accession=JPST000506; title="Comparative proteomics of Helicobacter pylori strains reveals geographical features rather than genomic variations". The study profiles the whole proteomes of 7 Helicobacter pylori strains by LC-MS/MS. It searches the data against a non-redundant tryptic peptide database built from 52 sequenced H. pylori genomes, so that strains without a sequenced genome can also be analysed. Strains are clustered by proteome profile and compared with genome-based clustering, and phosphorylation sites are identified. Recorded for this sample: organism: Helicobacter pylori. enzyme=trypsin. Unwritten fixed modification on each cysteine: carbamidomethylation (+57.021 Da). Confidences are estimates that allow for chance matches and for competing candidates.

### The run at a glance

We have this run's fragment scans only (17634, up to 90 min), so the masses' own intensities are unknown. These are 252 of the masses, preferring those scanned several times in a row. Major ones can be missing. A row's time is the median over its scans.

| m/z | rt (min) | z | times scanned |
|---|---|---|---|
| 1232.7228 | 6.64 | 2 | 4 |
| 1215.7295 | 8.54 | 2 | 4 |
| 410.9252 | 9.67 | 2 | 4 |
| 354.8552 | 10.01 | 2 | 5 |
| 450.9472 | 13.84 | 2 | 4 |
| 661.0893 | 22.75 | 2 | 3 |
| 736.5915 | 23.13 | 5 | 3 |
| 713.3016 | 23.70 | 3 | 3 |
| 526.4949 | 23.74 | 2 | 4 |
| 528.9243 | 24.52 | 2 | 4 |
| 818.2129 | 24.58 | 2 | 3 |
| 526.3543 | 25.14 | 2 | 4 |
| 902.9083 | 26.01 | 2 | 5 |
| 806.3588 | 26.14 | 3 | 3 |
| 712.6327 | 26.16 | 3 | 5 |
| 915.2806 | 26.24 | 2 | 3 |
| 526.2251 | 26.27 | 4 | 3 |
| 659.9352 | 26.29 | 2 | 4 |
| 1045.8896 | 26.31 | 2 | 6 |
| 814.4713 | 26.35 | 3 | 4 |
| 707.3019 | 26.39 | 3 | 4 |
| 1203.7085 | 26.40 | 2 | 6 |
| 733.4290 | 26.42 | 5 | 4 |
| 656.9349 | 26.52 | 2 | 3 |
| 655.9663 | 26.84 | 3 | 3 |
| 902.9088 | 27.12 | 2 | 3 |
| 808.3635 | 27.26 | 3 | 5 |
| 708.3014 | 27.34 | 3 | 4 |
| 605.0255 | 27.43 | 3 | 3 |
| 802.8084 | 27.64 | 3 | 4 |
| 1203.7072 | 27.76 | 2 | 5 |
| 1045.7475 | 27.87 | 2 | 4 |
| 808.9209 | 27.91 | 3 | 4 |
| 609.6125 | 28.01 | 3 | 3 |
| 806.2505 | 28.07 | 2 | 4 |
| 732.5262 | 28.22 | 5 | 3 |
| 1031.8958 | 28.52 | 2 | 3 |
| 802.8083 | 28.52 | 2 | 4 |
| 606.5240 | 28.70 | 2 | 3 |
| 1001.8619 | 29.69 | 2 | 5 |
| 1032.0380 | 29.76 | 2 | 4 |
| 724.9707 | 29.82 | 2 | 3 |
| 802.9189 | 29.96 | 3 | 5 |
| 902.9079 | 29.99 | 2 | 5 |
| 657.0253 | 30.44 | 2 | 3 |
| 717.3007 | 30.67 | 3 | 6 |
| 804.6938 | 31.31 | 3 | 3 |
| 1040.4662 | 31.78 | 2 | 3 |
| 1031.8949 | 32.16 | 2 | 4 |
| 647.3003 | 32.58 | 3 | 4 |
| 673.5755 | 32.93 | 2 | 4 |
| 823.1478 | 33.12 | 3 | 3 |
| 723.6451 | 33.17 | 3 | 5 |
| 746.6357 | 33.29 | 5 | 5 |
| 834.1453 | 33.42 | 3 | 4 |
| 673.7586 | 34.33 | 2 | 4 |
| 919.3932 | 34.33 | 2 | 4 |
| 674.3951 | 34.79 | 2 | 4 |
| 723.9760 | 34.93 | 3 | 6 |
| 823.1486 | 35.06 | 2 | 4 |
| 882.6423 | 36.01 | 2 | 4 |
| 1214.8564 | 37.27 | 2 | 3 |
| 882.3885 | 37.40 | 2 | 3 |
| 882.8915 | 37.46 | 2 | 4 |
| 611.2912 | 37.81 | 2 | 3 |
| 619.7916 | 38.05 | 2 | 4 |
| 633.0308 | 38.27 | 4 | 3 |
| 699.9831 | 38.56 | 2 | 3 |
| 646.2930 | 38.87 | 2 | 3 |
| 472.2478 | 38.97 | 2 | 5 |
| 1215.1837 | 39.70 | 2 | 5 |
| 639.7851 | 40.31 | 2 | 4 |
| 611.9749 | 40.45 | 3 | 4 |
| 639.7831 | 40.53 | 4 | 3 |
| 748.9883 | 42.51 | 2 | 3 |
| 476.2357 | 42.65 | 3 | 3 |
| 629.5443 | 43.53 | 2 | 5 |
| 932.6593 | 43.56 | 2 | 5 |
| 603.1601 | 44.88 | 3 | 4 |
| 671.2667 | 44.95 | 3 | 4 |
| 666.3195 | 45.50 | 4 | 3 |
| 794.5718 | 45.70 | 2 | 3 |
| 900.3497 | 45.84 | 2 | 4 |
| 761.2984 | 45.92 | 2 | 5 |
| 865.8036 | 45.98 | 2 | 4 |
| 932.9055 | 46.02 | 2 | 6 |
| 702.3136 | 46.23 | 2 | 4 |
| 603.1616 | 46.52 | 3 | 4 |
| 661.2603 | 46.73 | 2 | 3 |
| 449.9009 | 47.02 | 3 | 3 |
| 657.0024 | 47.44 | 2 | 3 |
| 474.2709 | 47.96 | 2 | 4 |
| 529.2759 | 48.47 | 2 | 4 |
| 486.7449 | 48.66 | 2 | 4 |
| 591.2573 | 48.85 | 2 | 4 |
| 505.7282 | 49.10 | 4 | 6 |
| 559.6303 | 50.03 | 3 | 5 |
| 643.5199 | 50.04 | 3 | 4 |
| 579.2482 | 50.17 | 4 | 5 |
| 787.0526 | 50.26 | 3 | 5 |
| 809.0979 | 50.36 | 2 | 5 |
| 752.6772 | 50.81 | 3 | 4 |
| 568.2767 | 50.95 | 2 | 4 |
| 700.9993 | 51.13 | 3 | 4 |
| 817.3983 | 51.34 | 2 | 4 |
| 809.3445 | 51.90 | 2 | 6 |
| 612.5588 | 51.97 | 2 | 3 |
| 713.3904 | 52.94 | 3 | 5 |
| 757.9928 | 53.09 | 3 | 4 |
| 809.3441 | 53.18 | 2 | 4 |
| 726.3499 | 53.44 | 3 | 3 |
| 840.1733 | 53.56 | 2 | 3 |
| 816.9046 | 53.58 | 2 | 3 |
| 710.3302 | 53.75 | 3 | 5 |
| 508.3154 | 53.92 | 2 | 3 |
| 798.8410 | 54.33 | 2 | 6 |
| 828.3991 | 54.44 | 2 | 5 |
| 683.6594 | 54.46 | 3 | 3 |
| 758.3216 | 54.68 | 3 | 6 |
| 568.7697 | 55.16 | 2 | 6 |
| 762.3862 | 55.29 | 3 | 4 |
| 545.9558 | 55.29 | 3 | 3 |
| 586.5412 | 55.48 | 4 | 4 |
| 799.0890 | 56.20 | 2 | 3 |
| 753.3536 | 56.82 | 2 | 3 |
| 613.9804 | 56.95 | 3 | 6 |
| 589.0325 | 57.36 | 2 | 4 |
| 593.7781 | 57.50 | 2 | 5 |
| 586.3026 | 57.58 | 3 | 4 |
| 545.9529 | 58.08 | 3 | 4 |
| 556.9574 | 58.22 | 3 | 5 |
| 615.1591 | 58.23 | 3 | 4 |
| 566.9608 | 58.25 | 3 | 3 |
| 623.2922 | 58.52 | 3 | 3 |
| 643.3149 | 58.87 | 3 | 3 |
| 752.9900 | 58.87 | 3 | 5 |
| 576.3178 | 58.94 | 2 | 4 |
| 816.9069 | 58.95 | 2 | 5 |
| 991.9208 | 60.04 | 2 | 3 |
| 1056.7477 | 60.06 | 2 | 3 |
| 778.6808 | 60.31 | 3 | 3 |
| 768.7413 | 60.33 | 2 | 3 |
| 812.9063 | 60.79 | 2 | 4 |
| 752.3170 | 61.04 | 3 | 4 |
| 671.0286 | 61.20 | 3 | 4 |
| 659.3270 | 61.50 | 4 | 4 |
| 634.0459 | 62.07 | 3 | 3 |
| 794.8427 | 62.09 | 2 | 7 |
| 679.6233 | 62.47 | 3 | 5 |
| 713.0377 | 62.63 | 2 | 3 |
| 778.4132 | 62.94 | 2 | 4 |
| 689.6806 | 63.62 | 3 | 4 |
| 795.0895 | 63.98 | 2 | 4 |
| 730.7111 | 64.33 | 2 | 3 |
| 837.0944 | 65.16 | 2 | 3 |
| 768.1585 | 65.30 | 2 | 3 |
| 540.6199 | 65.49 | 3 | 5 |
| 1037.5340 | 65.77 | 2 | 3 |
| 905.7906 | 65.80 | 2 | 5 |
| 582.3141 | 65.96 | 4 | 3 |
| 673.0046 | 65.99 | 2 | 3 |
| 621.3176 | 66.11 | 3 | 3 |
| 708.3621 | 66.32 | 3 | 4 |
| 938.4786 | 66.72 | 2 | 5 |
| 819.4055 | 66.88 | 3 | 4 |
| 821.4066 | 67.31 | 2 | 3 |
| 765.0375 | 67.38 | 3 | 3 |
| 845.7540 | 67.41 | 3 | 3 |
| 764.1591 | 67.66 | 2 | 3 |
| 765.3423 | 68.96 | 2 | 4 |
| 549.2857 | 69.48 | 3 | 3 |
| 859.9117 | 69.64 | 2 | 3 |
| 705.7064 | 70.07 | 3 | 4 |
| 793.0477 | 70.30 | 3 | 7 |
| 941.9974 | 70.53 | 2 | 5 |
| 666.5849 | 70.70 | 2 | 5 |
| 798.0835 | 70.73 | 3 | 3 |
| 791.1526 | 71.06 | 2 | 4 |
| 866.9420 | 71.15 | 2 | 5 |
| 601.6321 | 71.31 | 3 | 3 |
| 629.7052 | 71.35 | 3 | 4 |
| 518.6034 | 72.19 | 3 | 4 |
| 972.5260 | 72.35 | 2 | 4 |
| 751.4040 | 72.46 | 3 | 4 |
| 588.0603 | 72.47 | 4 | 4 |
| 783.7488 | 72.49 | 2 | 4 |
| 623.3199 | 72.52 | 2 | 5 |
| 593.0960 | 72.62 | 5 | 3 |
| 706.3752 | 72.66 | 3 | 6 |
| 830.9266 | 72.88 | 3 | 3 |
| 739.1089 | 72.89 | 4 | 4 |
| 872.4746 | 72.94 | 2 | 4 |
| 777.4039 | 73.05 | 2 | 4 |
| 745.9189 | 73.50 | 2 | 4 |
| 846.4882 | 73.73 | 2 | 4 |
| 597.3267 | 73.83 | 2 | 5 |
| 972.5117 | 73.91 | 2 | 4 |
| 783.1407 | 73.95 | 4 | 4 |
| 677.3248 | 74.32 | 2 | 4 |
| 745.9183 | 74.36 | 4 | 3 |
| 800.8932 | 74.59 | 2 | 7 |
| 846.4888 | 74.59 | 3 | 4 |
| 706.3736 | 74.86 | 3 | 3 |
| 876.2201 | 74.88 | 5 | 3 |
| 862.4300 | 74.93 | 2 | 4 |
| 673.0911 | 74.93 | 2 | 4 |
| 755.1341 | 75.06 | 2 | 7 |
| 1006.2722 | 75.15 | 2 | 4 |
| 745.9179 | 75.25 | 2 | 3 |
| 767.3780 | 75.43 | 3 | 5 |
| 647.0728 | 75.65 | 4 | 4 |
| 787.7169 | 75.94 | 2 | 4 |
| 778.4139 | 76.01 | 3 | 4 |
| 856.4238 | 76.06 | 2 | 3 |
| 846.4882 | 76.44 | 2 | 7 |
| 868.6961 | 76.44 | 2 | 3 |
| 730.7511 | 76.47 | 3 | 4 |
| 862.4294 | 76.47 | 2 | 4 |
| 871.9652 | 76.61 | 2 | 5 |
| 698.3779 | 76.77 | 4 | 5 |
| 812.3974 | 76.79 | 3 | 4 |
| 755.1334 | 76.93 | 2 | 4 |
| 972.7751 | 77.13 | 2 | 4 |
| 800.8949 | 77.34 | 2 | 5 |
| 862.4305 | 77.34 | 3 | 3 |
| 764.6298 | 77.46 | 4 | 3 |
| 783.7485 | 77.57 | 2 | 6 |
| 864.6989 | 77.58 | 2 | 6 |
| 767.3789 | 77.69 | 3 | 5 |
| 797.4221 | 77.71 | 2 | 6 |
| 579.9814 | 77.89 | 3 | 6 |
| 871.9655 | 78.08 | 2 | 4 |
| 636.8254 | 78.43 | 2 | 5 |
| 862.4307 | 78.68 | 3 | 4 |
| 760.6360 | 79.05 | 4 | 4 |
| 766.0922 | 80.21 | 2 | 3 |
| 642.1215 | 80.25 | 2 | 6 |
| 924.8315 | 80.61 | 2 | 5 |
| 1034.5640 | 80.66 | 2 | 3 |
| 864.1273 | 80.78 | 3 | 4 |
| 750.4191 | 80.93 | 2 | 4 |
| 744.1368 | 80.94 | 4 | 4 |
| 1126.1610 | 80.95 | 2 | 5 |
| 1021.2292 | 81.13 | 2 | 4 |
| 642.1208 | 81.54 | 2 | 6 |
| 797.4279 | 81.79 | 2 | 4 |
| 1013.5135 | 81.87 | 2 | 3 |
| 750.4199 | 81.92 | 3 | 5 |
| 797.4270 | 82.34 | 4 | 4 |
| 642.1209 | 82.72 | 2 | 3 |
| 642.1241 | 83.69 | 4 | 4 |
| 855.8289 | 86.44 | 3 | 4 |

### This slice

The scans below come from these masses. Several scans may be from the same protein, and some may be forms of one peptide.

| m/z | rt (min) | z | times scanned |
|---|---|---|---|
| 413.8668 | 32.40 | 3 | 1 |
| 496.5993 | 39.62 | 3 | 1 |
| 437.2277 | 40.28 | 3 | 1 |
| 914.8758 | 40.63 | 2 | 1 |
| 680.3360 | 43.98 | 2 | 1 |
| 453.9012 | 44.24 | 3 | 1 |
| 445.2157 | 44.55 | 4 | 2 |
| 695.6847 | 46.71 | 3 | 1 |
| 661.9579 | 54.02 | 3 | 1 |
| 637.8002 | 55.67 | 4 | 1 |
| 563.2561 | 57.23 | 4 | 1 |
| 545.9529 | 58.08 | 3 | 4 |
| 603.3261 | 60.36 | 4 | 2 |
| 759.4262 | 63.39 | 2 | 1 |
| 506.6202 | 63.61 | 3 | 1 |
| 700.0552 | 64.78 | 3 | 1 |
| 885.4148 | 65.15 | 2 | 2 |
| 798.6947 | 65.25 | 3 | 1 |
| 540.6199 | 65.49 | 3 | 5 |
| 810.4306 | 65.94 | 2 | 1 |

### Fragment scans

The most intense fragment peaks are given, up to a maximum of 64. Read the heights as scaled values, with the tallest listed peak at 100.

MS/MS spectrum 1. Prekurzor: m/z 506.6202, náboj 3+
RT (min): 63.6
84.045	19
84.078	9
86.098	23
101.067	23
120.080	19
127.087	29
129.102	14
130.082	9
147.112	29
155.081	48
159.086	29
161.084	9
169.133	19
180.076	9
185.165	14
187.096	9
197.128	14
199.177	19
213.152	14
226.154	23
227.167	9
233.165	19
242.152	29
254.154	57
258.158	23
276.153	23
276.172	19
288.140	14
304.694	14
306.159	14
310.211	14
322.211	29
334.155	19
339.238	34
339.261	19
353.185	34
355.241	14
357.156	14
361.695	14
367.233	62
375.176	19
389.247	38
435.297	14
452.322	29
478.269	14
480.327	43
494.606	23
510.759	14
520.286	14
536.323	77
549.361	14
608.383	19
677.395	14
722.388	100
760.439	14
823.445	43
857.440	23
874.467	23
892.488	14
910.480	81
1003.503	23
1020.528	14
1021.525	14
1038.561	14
Fragment matches: 147.112 is y1, 276.153 is y2, 389.247 is y3, 722.388 is y5, 361.695 is y5(2+), 823.445 is y6, 910.480 is y7, 155.081 is b2, 254.154 is b3, 367.233 is b4, 480.327 is b5, 608.383 is b6, 129.102 is y1-H2O, 353.185 is y5-NH3(2+), 1020.528 is y8-H2O, 1021.525 is y8-NH3, 510.759 is y8-H2O(2+), 677.395 is b7-H2O, 127.087 is a2, 226.154 is a3, 452.322 is a5, 169.133 is internal PV-CO, 197.128 is internal PV, 242.152 is internal LQ, 334.155 is internal WF, 84.045 is Imm-E-H2O, 86.098 is Imm-L/I, 120.080 is Imm-F
Sequences that fit:
1) GPVLLQSTWFLEK [99%]
Protein: Catalase (katA, P77872)

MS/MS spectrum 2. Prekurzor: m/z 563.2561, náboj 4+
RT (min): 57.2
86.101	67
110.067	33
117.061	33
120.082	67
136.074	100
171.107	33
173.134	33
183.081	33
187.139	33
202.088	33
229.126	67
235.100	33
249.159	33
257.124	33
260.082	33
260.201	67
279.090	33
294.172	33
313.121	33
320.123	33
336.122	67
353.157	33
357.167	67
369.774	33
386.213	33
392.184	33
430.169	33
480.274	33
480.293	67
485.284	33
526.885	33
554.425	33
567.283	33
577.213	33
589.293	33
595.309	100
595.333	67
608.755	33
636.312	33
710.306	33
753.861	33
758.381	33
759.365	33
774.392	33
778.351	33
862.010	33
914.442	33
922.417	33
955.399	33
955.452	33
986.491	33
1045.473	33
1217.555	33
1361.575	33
Fragment matches: 260.201 is y2, 480.274 is y4, 595.309 is y5, 758.381 is y6, 922.417 is y16(2+), 1361.575 is b13, 320.123 is internal DFG, 336.122 is internal YDG, 120.082 is Imm-F, 136.074 is Imm-Y
Sequences that fit:
1) GSDFGALHEQFGDMYDGYIK [90%]
Protein: Sodium:calcium antiporter (HGK51_00605, A0ABD7CBC3)

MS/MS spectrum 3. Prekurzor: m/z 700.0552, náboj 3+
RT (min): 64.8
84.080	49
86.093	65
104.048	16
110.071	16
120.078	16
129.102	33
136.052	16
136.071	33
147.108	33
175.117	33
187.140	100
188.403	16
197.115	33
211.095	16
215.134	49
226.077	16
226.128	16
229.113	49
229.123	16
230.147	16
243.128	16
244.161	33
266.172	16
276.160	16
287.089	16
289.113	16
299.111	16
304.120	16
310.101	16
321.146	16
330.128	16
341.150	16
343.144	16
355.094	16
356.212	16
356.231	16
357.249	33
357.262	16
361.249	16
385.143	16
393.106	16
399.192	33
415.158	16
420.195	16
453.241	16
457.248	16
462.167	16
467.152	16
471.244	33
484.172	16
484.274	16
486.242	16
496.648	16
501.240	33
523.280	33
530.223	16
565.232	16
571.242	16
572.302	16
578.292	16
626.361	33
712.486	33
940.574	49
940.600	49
Fragment matches: 244.161 is y2, 357.249 is y3, 940.574 is y8, 501.240 is b5, 129.102 is y1-H2O, 84.080 is Imm-K-NH3
Sequences that fit:
1) TLDGNQSVETIEVEIILPK [60%]
Protein: Cell division topological specificity factor (minE, Q9ZMA7), if the peptide is right

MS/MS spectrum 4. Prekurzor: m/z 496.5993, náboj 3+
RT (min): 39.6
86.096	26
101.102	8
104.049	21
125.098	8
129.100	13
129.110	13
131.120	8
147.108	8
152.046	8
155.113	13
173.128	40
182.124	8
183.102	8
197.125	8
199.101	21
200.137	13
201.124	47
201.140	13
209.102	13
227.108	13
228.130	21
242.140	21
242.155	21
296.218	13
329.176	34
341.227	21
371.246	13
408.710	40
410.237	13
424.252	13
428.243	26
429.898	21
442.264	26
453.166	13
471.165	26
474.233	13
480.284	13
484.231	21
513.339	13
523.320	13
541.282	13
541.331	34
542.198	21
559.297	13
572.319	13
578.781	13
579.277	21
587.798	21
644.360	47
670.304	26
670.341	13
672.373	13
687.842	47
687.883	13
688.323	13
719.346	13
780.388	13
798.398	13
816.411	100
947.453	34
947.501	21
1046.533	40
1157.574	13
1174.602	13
Fragment matches: 719.346 is y6, 816.411 is y7, 408.710 is y7(2+), 947.453 is y8, 474.233 is y8(2+), 1046.533 is y9, 587.798 is y10(2+), 687.842 is y12(2+), 201.124 is b2, 442.264 is b4, 541.331 is b5, 672.373 is b6, 798.398 is y7-H2O, 578.781 is y10-H2O(2+), 579.277 is y10-NH3(2+), 424.252 is b4-H2O, 523.320 is b5-H2O, 173.128 is a2, 513.339 is a5, 670.304 is internal PEEDAK, 86.096 is Imm-L/I
Sequences that fit:
1) LSIQVMPEEDAKK [99%]
Protein: Catalase (katA, P77872)

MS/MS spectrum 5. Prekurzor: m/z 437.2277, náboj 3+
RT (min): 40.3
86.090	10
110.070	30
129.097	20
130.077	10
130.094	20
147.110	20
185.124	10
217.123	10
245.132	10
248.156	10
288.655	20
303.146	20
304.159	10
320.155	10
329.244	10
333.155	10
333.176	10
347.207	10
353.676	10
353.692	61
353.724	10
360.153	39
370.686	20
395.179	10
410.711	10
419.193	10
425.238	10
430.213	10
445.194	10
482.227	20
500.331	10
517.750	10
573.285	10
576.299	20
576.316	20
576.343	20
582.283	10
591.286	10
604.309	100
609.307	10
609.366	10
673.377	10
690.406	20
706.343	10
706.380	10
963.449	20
Fragment matches: 248.156 is y2, 706.380 is y6, 353.692 is y6(2+), 604.309 is b4, 963.449 is b7, 482.227 is b7(2+), 582.283 is b9(2+), 303.146 is b2-NH3, 573.285 is b9-H2O(2+), 360.153 is internal PFD, 110.070 is Imm-H
Sequences that fit:
1) YRFHPFDVTK [90%]
Protein: Catalase (katA, P77872)

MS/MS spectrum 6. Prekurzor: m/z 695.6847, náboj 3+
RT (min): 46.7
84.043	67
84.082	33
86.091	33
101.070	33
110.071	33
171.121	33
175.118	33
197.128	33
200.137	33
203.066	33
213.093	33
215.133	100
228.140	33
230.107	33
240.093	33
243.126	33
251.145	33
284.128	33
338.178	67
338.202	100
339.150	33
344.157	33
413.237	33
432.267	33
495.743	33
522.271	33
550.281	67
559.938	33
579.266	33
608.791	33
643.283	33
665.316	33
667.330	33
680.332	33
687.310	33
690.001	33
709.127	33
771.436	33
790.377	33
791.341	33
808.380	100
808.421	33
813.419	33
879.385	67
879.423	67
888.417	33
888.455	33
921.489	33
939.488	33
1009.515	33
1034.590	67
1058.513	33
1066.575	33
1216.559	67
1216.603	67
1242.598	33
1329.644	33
Fragment matches: 175.118 is y1, 338.178 is y2, 687.310 is y5, 344.157 is y5(2+), 1058.513 is y9, 1216.559 is y11, 608.791 is y11(2+), 1329.644 is y12, 665.316 is y12(2+), 808.380 is y16(2+), 667.330 is b7-H2O, 1009.515 is b11-H2O, 808.421 is b17-NH3(2+), 690.001 is parent-NH3(3+), 84.043 is Imm-E-H2O, 110.071 is Imm-H
Sequences that fit:
1) ELNLGGTAIGTGINSHPDYR [90%]
Protein: Aspartate ammonia-lyase (aspA, P56149)

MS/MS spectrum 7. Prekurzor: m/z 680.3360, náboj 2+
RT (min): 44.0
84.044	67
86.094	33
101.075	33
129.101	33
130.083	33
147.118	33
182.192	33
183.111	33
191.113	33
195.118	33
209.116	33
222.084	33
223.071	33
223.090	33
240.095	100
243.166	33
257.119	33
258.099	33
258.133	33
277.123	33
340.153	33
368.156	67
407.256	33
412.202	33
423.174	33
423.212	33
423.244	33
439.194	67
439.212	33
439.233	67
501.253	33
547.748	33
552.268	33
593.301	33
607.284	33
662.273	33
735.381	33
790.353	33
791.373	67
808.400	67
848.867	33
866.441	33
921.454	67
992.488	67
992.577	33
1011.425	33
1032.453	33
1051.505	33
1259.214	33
Fragment matches: 423.212 is y3, 921.454 is y7, 992.488 is y8, 240.095 is b2, 368.156 is b3, 439.194 is b4, 552.268 is b5, 808.400 is b7, 129.101 is y1-H2O, 130.083 is y1-NH3, 790.353 is y6-H2O, 222.084 is b2-H2O, 223.071 is b2-NH3, 791.373 is b7-NH3, 84.044 is a1, 340.153 is a3, 86.094 is Imm-L/I
Sequences that fit:
1) (pyro)-QQQALQQEFEK [99%]
Protein: a variant or close relative of Sodium:calcium antiporter (HGK51_00605, A0ABD7CBC3)

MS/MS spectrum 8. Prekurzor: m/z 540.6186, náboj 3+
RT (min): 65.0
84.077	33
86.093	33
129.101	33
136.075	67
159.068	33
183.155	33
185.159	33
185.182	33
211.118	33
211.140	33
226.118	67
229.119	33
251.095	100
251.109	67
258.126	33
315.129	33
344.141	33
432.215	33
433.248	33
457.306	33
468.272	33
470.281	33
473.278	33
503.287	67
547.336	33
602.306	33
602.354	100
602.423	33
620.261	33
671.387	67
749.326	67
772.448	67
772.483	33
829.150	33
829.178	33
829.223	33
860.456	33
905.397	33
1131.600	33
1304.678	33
Fragment matches: 503.287 is y4, 602.354 is y5, 772.448 is y7, 1131.600 is y10, 671.387 is y12(2+), 749.326 is b6, 905.397 is b8, 251.109 is a2, 86.093 is Imm-L/I, 136.075 is Imm-Y
Sequences that fit:
1) DYPLMEVGIVELNK [99%]
Protein: Catalase (katA, P77872)

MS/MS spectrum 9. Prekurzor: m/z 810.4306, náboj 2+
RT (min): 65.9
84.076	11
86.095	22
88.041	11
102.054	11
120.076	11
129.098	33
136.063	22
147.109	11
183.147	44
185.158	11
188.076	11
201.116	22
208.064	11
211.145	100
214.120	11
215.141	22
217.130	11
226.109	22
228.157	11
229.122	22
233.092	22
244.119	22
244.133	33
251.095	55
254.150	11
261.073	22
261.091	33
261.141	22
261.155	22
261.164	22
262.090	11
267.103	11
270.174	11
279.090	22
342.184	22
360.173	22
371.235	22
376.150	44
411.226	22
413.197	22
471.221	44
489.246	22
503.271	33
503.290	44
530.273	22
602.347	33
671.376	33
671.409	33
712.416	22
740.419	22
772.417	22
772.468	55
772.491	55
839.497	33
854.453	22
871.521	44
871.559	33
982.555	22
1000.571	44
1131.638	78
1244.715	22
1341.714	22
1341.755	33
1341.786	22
The same neutral mass as scan 8, at another charge. The peaks in common include scan 8's y4, y5 and y12(2+).
Fragment matches: 261.155 is y2, 503.290 is y4, 602.347 is y5, 772.468 is y7, 871.521 is y8, 1000.571 is y9, 1244.715 is y11, 1341.755 is y12, 671.376 is y12(2+), 376.150 is b3, 244.133 is y2-NH3, 982.555 is y9-H2O, 261.091 is b2-H2O, 471.221 is b4-H2O, 88.041 is a1, 342.184 is internal PLM, 86.095 is Imm-L/I, 102.054 is Imm-E
Sequences that fit:
1) DYPLMEVGIVELNK [99%]
Protein: Catalase (katA, P77872)

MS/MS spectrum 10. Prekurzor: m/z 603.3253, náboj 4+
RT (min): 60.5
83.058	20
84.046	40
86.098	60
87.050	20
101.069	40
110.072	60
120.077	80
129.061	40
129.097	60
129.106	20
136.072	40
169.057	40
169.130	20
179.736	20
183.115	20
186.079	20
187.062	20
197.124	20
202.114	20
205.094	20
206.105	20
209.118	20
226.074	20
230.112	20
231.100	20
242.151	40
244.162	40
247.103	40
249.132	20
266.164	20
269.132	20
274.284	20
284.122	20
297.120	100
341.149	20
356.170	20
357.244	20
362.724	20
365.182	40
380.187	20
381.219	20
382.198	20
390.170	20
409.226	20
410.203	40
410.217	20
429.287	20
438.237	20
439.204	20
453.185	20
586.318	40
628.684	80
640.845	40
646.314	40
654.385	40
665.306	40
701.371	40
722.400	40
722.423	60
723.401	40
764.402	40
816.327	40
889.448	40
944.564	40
Fragment matches: 244.162 is y2, 357.244 is y3, 944.564 is y8, 297.120 is b3-H2O, 410.203 is b4-H2O, 86.098 is Imm-L/I, 101.069 is Imm-Q, 110.072 is Imm-H
Sequences that fit:
1) EGQIVGFAHGFSVHFNQVVLPK [30%]
2) EGQIVGFAHGFSVHFNQVVIPK [30%]
I/L variants: identical fragment masses.
Protein: Ketol-acid reductoisomerase (NADP(+)) (ilvC, A0ABD7CBF9), if the peptide is right

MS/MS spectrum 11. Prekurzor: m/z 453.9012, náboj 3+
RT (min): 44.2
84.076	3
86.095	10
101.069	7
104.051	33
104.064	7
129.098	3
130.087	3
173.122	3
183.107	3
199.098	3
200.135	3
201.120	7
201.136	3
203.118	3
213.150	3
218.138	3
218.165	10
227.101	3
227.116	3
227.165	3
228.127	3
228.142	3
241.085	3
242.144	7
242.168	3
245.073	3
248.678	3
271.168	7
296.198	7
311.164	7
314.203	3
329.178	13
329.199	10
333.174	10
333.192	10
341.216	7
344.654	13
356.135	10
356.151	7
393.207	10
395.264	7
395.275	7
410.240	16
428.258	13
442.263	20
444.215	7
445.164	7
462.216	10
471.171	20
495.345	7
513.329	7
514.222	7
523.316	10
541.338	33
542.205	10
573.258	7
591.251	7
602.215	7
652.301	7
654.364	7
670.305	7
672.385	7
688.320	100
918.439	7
Relative to scan 4, this peptide measures about 128.09 Da lighter. Shared peaks include that scan's b2, b4, b5 and b6. Moved by the same mass, divided by the ion's charge: scan 4's y6 to 591.251 (y5 here), y7 to 688.320 (y6 here), y7(2+) to 344.654 (y6(2+) here), y9 to 918.439 (y8 here).
Fragment matches: 333.174 is y3, 462.216 is y4, 591.251 is y5, 688.320 is y6, 344.654 is y6(2+), 918.439 is y8, 201.120 is b2, 314.203 is b3, 442.263 is b4, 541.338 is b5, 672.385 is b6, 130.087 is y1-NH3, 444.215 is y4-H2O, 573.258 is y5-H2O, 670.305 is y6-H2O, 296.198 is b3-H2O, 523.316 is b5-H2O, 654.364 is b6-H2O, 227.101 is internal PE, 245.073 is internal ED, 329.178 is internal SIQ, 341.216 is internal IQV, 471.171 is internal PEED, 542.205 is internal PEEDA, 86.095 is Imm-L/I, 101.069 is Imm-Q, 104.051 is Imm-M
Sequences that fit:
1) LSIQVMPEEDAK [99%]
Protein: Catalase (katA, P77872)

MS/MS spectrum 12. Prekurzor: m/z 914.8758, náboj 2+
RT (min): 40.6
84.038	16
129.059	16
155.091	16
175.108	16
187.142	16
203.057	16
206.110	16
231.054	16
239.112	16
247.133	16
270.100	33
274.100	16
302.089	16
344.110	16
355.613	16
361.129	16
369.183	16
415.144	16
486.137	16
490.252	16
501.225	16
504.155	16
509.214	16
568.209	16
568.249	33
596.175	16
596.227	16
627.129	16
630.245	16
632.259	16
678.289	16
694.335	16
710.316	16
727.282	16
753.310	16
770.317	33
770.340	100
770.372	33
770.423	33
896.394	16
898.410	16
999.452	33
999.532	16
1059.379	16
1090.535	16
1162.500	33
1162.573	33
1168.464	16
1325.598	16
Fragment matches: 770.340 is y6, 898.410 is y7, 999.452 is y8, 1162.500 is y9, 1325.598 is y10, 504.155 is b5, 1059.379 is b9, 753.310 is y6-NH3, 486.137 is b5-H2O, 274.100 is a3
Sequences that fit:
1) ADDSDYYTQPGDYYR [90%]
Protein: Catalase (katA, P77872)

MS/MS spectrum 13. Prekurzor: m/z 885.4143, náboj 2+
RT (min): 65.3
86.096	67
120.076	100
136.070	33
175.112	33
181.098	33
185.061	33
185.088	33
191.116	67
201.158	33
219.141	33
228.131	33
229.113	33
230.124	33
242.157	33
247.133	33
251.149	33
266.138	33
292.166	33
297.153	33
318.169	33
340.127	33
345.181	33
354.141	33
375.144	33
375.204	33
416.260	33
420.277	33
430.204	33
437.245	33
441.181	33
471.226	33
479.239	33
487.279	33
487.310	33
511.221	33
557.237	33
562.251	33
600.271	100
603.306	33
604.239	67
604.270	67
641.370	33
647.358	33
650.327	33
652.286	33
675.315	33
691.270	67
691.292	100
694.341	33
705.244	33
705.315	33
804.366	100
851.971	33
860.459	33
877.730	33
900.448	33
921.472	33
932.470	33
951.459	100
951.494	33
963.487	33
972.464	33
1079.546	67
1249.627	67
Fragment matches: -
Sequences that fit: no reliable match

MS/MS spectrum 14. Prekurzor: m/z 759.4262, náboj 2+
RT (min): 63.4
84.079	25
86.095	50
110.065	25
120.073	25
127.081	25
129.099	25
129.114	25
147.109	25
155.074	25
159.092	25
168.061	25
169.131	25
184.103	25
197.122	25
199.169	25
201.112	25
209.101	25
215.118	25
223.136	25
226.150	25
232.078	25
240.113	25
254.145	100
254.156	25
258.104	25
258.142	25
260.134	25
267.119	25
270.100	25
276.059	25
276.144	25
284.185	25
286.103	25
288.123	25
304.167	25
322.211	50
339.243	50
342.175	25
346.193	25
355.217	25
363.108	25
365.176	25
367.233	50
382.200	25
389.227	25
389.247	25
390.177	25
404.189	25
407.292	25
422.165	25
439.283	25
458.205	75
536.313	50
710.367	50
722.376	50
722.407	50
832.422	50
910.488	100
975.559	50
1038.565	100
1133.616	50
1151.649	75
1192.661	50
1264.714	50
Same neutral mass as scan 1, in a different charge state and at about the same time. Recurring here: that scan's b4, y3 and y5.
Fragment matches: 389.247 is y3, 536.313 is y4, 722.376 is y5, 1264.714 is y10, 254.145 is b3, 367.233 is b4, 258.142 is y2-H2O, 1133.616 is y9-H2O, 722.407 is y12-NH3(2+), 339.243 is a4, 86.095 is Imm-L/I, 159.092 is Imm-W
Sequences that fit:
1) GPVLLQSTWFLEK [90%]
Protein: Catalase (katA, P77872)

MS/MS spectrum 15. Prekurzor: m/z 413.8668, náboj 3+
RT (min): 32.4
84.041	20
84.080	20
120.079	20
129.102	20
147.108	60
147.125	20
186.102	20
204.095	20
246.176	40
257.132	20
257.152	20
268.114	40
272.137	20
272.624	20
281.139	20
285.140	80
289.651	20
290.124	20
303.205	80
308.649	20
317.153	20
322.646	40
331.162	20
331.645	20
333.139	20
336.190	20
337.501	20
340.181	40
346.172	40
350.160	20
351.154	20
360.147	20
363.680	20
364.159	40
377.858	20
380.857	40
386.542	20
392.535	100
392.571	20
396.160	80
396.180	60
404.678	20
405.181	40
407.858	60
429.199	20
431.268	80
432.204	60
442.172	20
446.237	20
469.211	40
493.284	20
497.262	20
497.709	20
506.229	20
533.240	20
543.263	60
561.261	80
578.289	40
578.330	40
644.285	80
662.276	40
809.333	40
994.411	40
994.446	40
Fragment matches: 303.205 is y3, 431.268 is y4, 578.289 is y5, 289.651 is y5(2+), 340.181 is y6(2+), 285.140 is b2, 432.204 is b3, 331.645 is b5(2+), 809.333 is b6, 994.411 is b8, 497.709 is b8(2+), 129.102 is y1-H2O, 561.261 is y5-NH3, 281.139 is y5-NH3(2+), 396.180 is y7-NH3(2+), 644.285 is b5-H2O, 322.646 is b5-H2O(2+), 396.160 is b6-H2O(2+), 392.535 is parent-CH4SO(3+), 407.858 is parent-H2O(3+), 84.080 is Imm-K-NH3, 120.079 is Imm-F
Sequences that fit:
1) FHFETM(ox)QGVK [98%]
Protein: a variant or close relative of Catalase (katA, P77872)

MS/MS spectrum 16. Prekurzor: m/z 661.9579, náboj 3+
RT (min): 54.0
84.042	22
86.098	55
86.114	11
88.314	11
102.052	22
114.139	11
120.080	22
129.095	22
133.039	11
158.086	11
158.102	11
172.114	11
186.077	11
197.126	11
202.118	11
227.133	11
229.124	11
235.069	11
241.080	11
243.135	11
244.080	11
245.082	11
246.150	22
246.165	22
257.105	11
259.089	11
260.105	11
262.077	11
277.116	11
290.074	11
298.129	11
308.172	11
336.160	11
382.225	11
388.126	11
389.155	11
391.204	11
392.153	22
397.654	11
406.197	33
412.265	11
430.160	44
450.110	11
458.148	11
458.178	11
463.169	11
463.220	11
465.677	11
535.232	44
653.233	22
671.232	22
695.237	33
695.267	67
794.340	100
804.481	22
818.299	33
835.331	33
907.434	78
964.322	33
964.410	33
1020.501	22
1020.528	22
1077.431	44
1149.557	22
Fragment matches: 406.197 is y3, 535.232 is y4, 695.267 is y5, 794.340 is y6, 907.434 is y7, 1020.501 is y8, 1149.557 is y9, 430.160 is b4, 835.331 is b7, 1077.431 is b9, 389.155 is y3-NH3, 818.299 is b7-NH3, 86.098 is Imm-L/I, 120.080 is Imm-F
Sequences that fit:
1) NAEDFEEEIIVCECAR [90%]
Protein: Nitrogen fixation protein NifU (C2842_01155, A0AAC8MZG5)

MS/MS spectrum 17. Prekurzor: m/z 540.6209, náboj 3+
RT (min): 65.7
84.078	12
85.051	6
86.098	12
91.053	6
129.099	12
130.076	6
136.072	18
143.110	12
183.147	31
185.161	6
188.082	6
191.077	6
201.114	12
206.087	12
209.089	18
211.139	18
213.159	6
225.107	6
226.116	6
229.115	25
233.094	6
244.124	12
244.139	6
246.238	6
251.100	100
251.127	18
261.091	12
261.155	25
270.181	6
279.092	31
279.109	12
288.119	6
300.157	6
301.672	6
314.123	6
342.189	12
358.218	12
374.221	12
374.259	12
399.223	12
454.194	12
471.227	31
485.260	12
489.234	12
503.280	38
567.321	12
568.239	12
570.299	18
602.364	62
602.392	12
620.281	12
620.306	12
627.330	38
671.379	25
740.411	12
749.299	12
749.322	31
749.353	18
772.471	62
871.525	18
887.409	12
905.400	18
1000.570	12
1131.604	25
The same neutral mass as scan 9, at another charge and at about the same time. Shared peaks include that scan's y2, y4, y7, y8, y9 and y12(2+).
Fragment matches: 261.155 is y2, 503.280 is y4, 358.218 is y6(2+), 772.471 is y7, 871.525 is y8, 1000.570 is y9, 1131.604 is y10, 671.379 is y12(2+), 279.092 is b2, 489.234 is b4, 620.281 is b5, 749.322 is b6, 905.400 is b8, 261.091 is b2-H2O, 471.227 is b4-H2O, 887.409 is b8-H2O, 251.100 is a2, 213.159 is internal IV, 270.181 is internal VGI, 399.223 is internal EVGI, 570.299 is internal PLMEV, 86.098 is Imm-L/I
Sequences that fit:
1) DYPLMEVGIVELNK [99%]
Protein: Catalase (katA, P77872)

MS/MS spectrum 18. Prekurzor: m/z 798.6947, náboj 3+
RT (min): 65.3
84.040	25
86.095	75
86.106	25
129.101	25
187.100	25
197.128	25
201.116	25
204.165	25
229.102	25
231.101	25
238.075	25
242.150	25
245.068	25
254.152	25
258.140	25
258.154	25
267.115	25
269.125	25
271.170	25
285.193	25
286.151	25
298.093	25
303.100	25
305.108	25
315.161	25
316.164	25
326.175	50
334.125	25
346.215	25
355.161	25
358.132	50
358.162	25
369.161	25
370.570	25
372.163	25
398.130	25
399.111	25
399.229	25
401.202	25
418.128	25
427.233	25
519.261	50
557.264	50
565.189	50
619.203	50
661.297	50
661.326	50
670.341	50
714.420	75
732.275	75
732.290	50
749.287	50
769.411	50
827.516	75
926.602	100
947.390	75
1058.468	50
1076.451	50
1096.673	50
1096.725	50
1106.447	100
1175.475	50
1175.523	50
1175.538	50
Fragment matches: 661.326 is y6, 947.390 is y9, 1076.451 is y10, 1175.523 is y11, 749.287 is b7, 1106.447 is b10, 129.101 is y1-H2O, 258.140 is y2-H2O, 732.275 is b7-NH3, 358.162 is internal LED, 86.095 is Imm-L/I
Sequences that fit:
1) MDGNM(ox)AILEDIVEGNDAANEEK [80%]
2) M(ox)DGNMAILEDIVEGNDAANEEK [10%]
The site of the modification is ambiguous.
Protein: Neuraminyllactose-binding hemagglutinin (F7218_05985, A0A7K1P149)

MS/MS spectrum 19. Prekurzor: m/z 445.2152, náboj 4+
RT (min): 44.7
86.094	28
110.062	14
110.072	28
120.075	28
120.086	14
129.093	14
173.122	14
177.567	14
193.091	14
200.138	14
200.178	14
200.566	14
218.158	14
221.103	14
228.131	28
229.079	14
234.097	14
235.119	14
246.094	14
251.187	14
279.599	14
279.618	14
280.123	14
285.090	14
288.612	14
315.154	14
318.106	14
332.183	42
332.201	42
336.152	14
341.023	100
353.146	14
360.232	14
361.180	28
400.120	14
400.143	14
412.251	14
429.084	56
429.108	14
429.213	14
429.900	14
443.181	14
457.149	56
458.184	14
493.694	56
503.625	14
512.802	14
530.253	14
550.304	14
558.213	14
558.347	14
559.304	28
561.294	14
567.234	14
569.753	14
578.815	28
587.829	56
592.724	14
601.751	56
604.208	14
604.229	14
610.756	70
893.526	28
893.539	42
Fragment matches: 893.526 is y8, 559.304 is y10(2+), 200.566 is b3(2+), 457.149 is b4, 229.079 is b4(2+), 604.229 is b5, 493.694 is b9(2+), 567.234 is b10(2+), 200.138 is y2-H2O, 550.304 is y10-H2O(2+), 578.815 is y11-H2O(2+), 221.103 is b2-CH4SO, 558.213 is b10-H2O(2+), 429.213 is parent-CH4SO(4+), 86.094 is Imm-L/I, 110.072 is Imm-H
Sequences that fit:
1) HM(ox)DGFGSHTFSLINAK [90%]
Protein: Catalase (katA, P77872)

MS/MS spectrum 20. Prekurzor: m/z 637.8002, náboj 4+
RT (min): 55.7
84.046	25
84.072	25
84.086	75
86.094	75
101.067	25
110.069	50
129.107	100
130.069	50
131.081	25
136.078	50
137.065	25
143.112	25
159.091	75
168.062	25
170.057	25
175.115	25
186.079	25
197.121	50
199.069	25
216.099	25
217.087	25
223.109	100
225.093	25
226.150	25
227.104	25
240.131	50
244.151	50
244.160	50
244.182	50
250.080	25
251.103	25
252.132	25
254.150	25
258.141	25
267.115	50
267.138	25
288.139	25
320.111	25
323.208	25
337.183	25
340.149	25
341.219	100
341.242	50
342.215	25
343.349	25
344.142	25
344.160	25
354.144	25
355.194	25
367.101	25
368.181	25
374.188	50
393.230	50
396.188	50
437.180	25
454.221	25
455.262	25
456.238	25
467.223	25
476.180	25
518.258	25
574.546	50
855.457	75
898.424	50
Fragment matches: -
Sequences that fit: unidentified

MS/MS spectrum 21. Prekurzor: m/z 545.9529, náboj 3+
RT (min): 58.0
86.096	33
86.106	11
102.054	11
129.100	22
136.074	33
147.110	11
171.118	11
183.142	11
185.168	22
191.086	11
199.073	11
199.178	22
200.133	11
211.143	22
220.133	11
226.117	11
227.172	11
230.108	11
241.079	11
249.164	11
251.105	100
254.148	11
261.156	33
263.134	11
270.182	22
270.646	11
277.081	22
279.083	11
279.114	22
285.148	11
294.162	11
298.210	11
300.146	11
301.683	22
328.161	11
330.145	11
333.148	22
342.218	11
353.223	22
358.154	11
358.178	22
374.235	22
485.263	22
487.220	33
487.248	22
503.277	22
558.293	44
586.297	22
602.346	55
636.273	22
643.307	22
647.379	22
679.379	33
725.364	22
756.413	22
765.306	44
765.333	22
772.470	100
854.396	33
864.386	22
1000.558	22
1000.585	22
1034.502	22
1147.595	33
Relative to scan 9, this peptide measures about 15.99 Da heavier. Recurring here: that scan's y2, y4, y5, y7 and y9. Moved by the same mass, divided by the ion's charge: that scan's y12(2+) to 679.379.
Fragment matches: 261.156 is y2, 374.235 is y3, 503.277 is y4, 602.346 is y5, 301.683 is y5(2+), 772.470 is y7, 1000.558 is y9, 1147.595 is y10, 679.379 is y12(2+), 636.273 is b5, 765.306 is b6, 864.386 is b7, 1034.502 is b9, 485.263 is y4-H2O, 251.105 is a2, 211.143 is internal PL, 270.182 is internal VGI, 358.178 is internal PLM(ox), 487.220 is internal PLM(ox)E, 643.307 is internal PLM(ox)EVG, 86.096 is Imm-L/I, 102.054 is Imm-E, 136.074 is Imm-Y
Sequences that fit:
1) DYPLM(ox)EVGIVELNK [99%]
Protein: Catalase (katA, P77872)

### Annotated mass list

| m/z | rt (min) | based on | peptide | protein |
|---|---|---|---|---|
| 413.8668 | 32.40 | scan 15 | FHFETM(ox)QGVK | a variant or close relative of katA |
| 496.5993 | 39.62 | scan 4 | LSIQVMPEEDAKK | katA |
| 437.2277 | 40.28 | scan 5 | YRFHPFDVTK | katA |
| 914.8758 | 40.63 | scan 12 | ADDSDYYTQPGDYYR | katA |
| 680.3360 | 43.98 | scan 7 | (pyro)-QQQALQQEFEK | a variant or close relative of Sodium:calcium antiporter (A0ABD7CBC3) |
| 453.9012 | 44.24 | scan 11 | LSIQVMPEEDAK | katA |
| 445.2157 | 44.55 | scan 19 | HM(ox)DGFGSHTFSLINAK | katA |
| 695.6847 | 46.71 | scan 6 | ELNLGGTAIGTGINSHPDYR | aspA |
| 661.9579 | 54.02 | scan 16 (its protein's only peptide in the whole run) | NAEDFEEEIIVCECAR | Nitrogen fixation protein NifU (A0AAC8MZG5) (rests on one peptide) |
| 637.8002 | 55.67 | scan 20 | unknown | - |
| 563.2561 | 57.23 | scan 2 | GSDFGALHEQFGDMYDGYIK | Sodium:calcium antiporter (A0ABD7CBC3) |
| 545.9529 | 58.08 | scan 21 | DYPLM(ox)EVGIVELNK | katA |
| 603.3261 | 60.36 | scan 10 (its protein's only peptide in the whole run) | EGQIVGFAHGFSVHFNQVVLPK (only a guess) | ilvC, if the peptide is right (rests on one peptide) |
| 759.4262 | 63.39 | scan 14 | GPVLLQSTWFLEK | katA |
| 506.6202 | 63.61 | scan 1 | GPVLLQSTWFLEK | katA |
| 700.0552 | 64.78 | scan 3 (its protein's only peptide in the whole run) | TLDGNQSVETIEVEIILPK (uncertain) | minE, if the peptide is right (rests on one peptide) |
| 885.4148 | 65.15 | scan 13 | unknown | - |
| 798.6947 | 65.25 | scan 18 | MDGNM(ox)AILEDIVEGNDAANEEK (site uncertain) | Neuraminyllactose-binding hemagglutinin (A0A7K1P149) |
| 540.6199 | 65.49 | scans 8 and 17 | DYPLMEVGIVELNK | katA |
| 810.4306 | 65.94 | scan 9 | DYPLMEVGIVELNK | katA |

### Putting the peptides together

- Scans 1, 4, 5, 8, 9, 11, 12, 14, 15, 17, 19 and 21: 8 peptides of Catalase (katA, P77872) or of its close relatives.
- Scans 2 and 7: 2 peptides of Sodium:calcium antiporter (HGK51_00605, A0ABD7CBC3) or of its close relatives.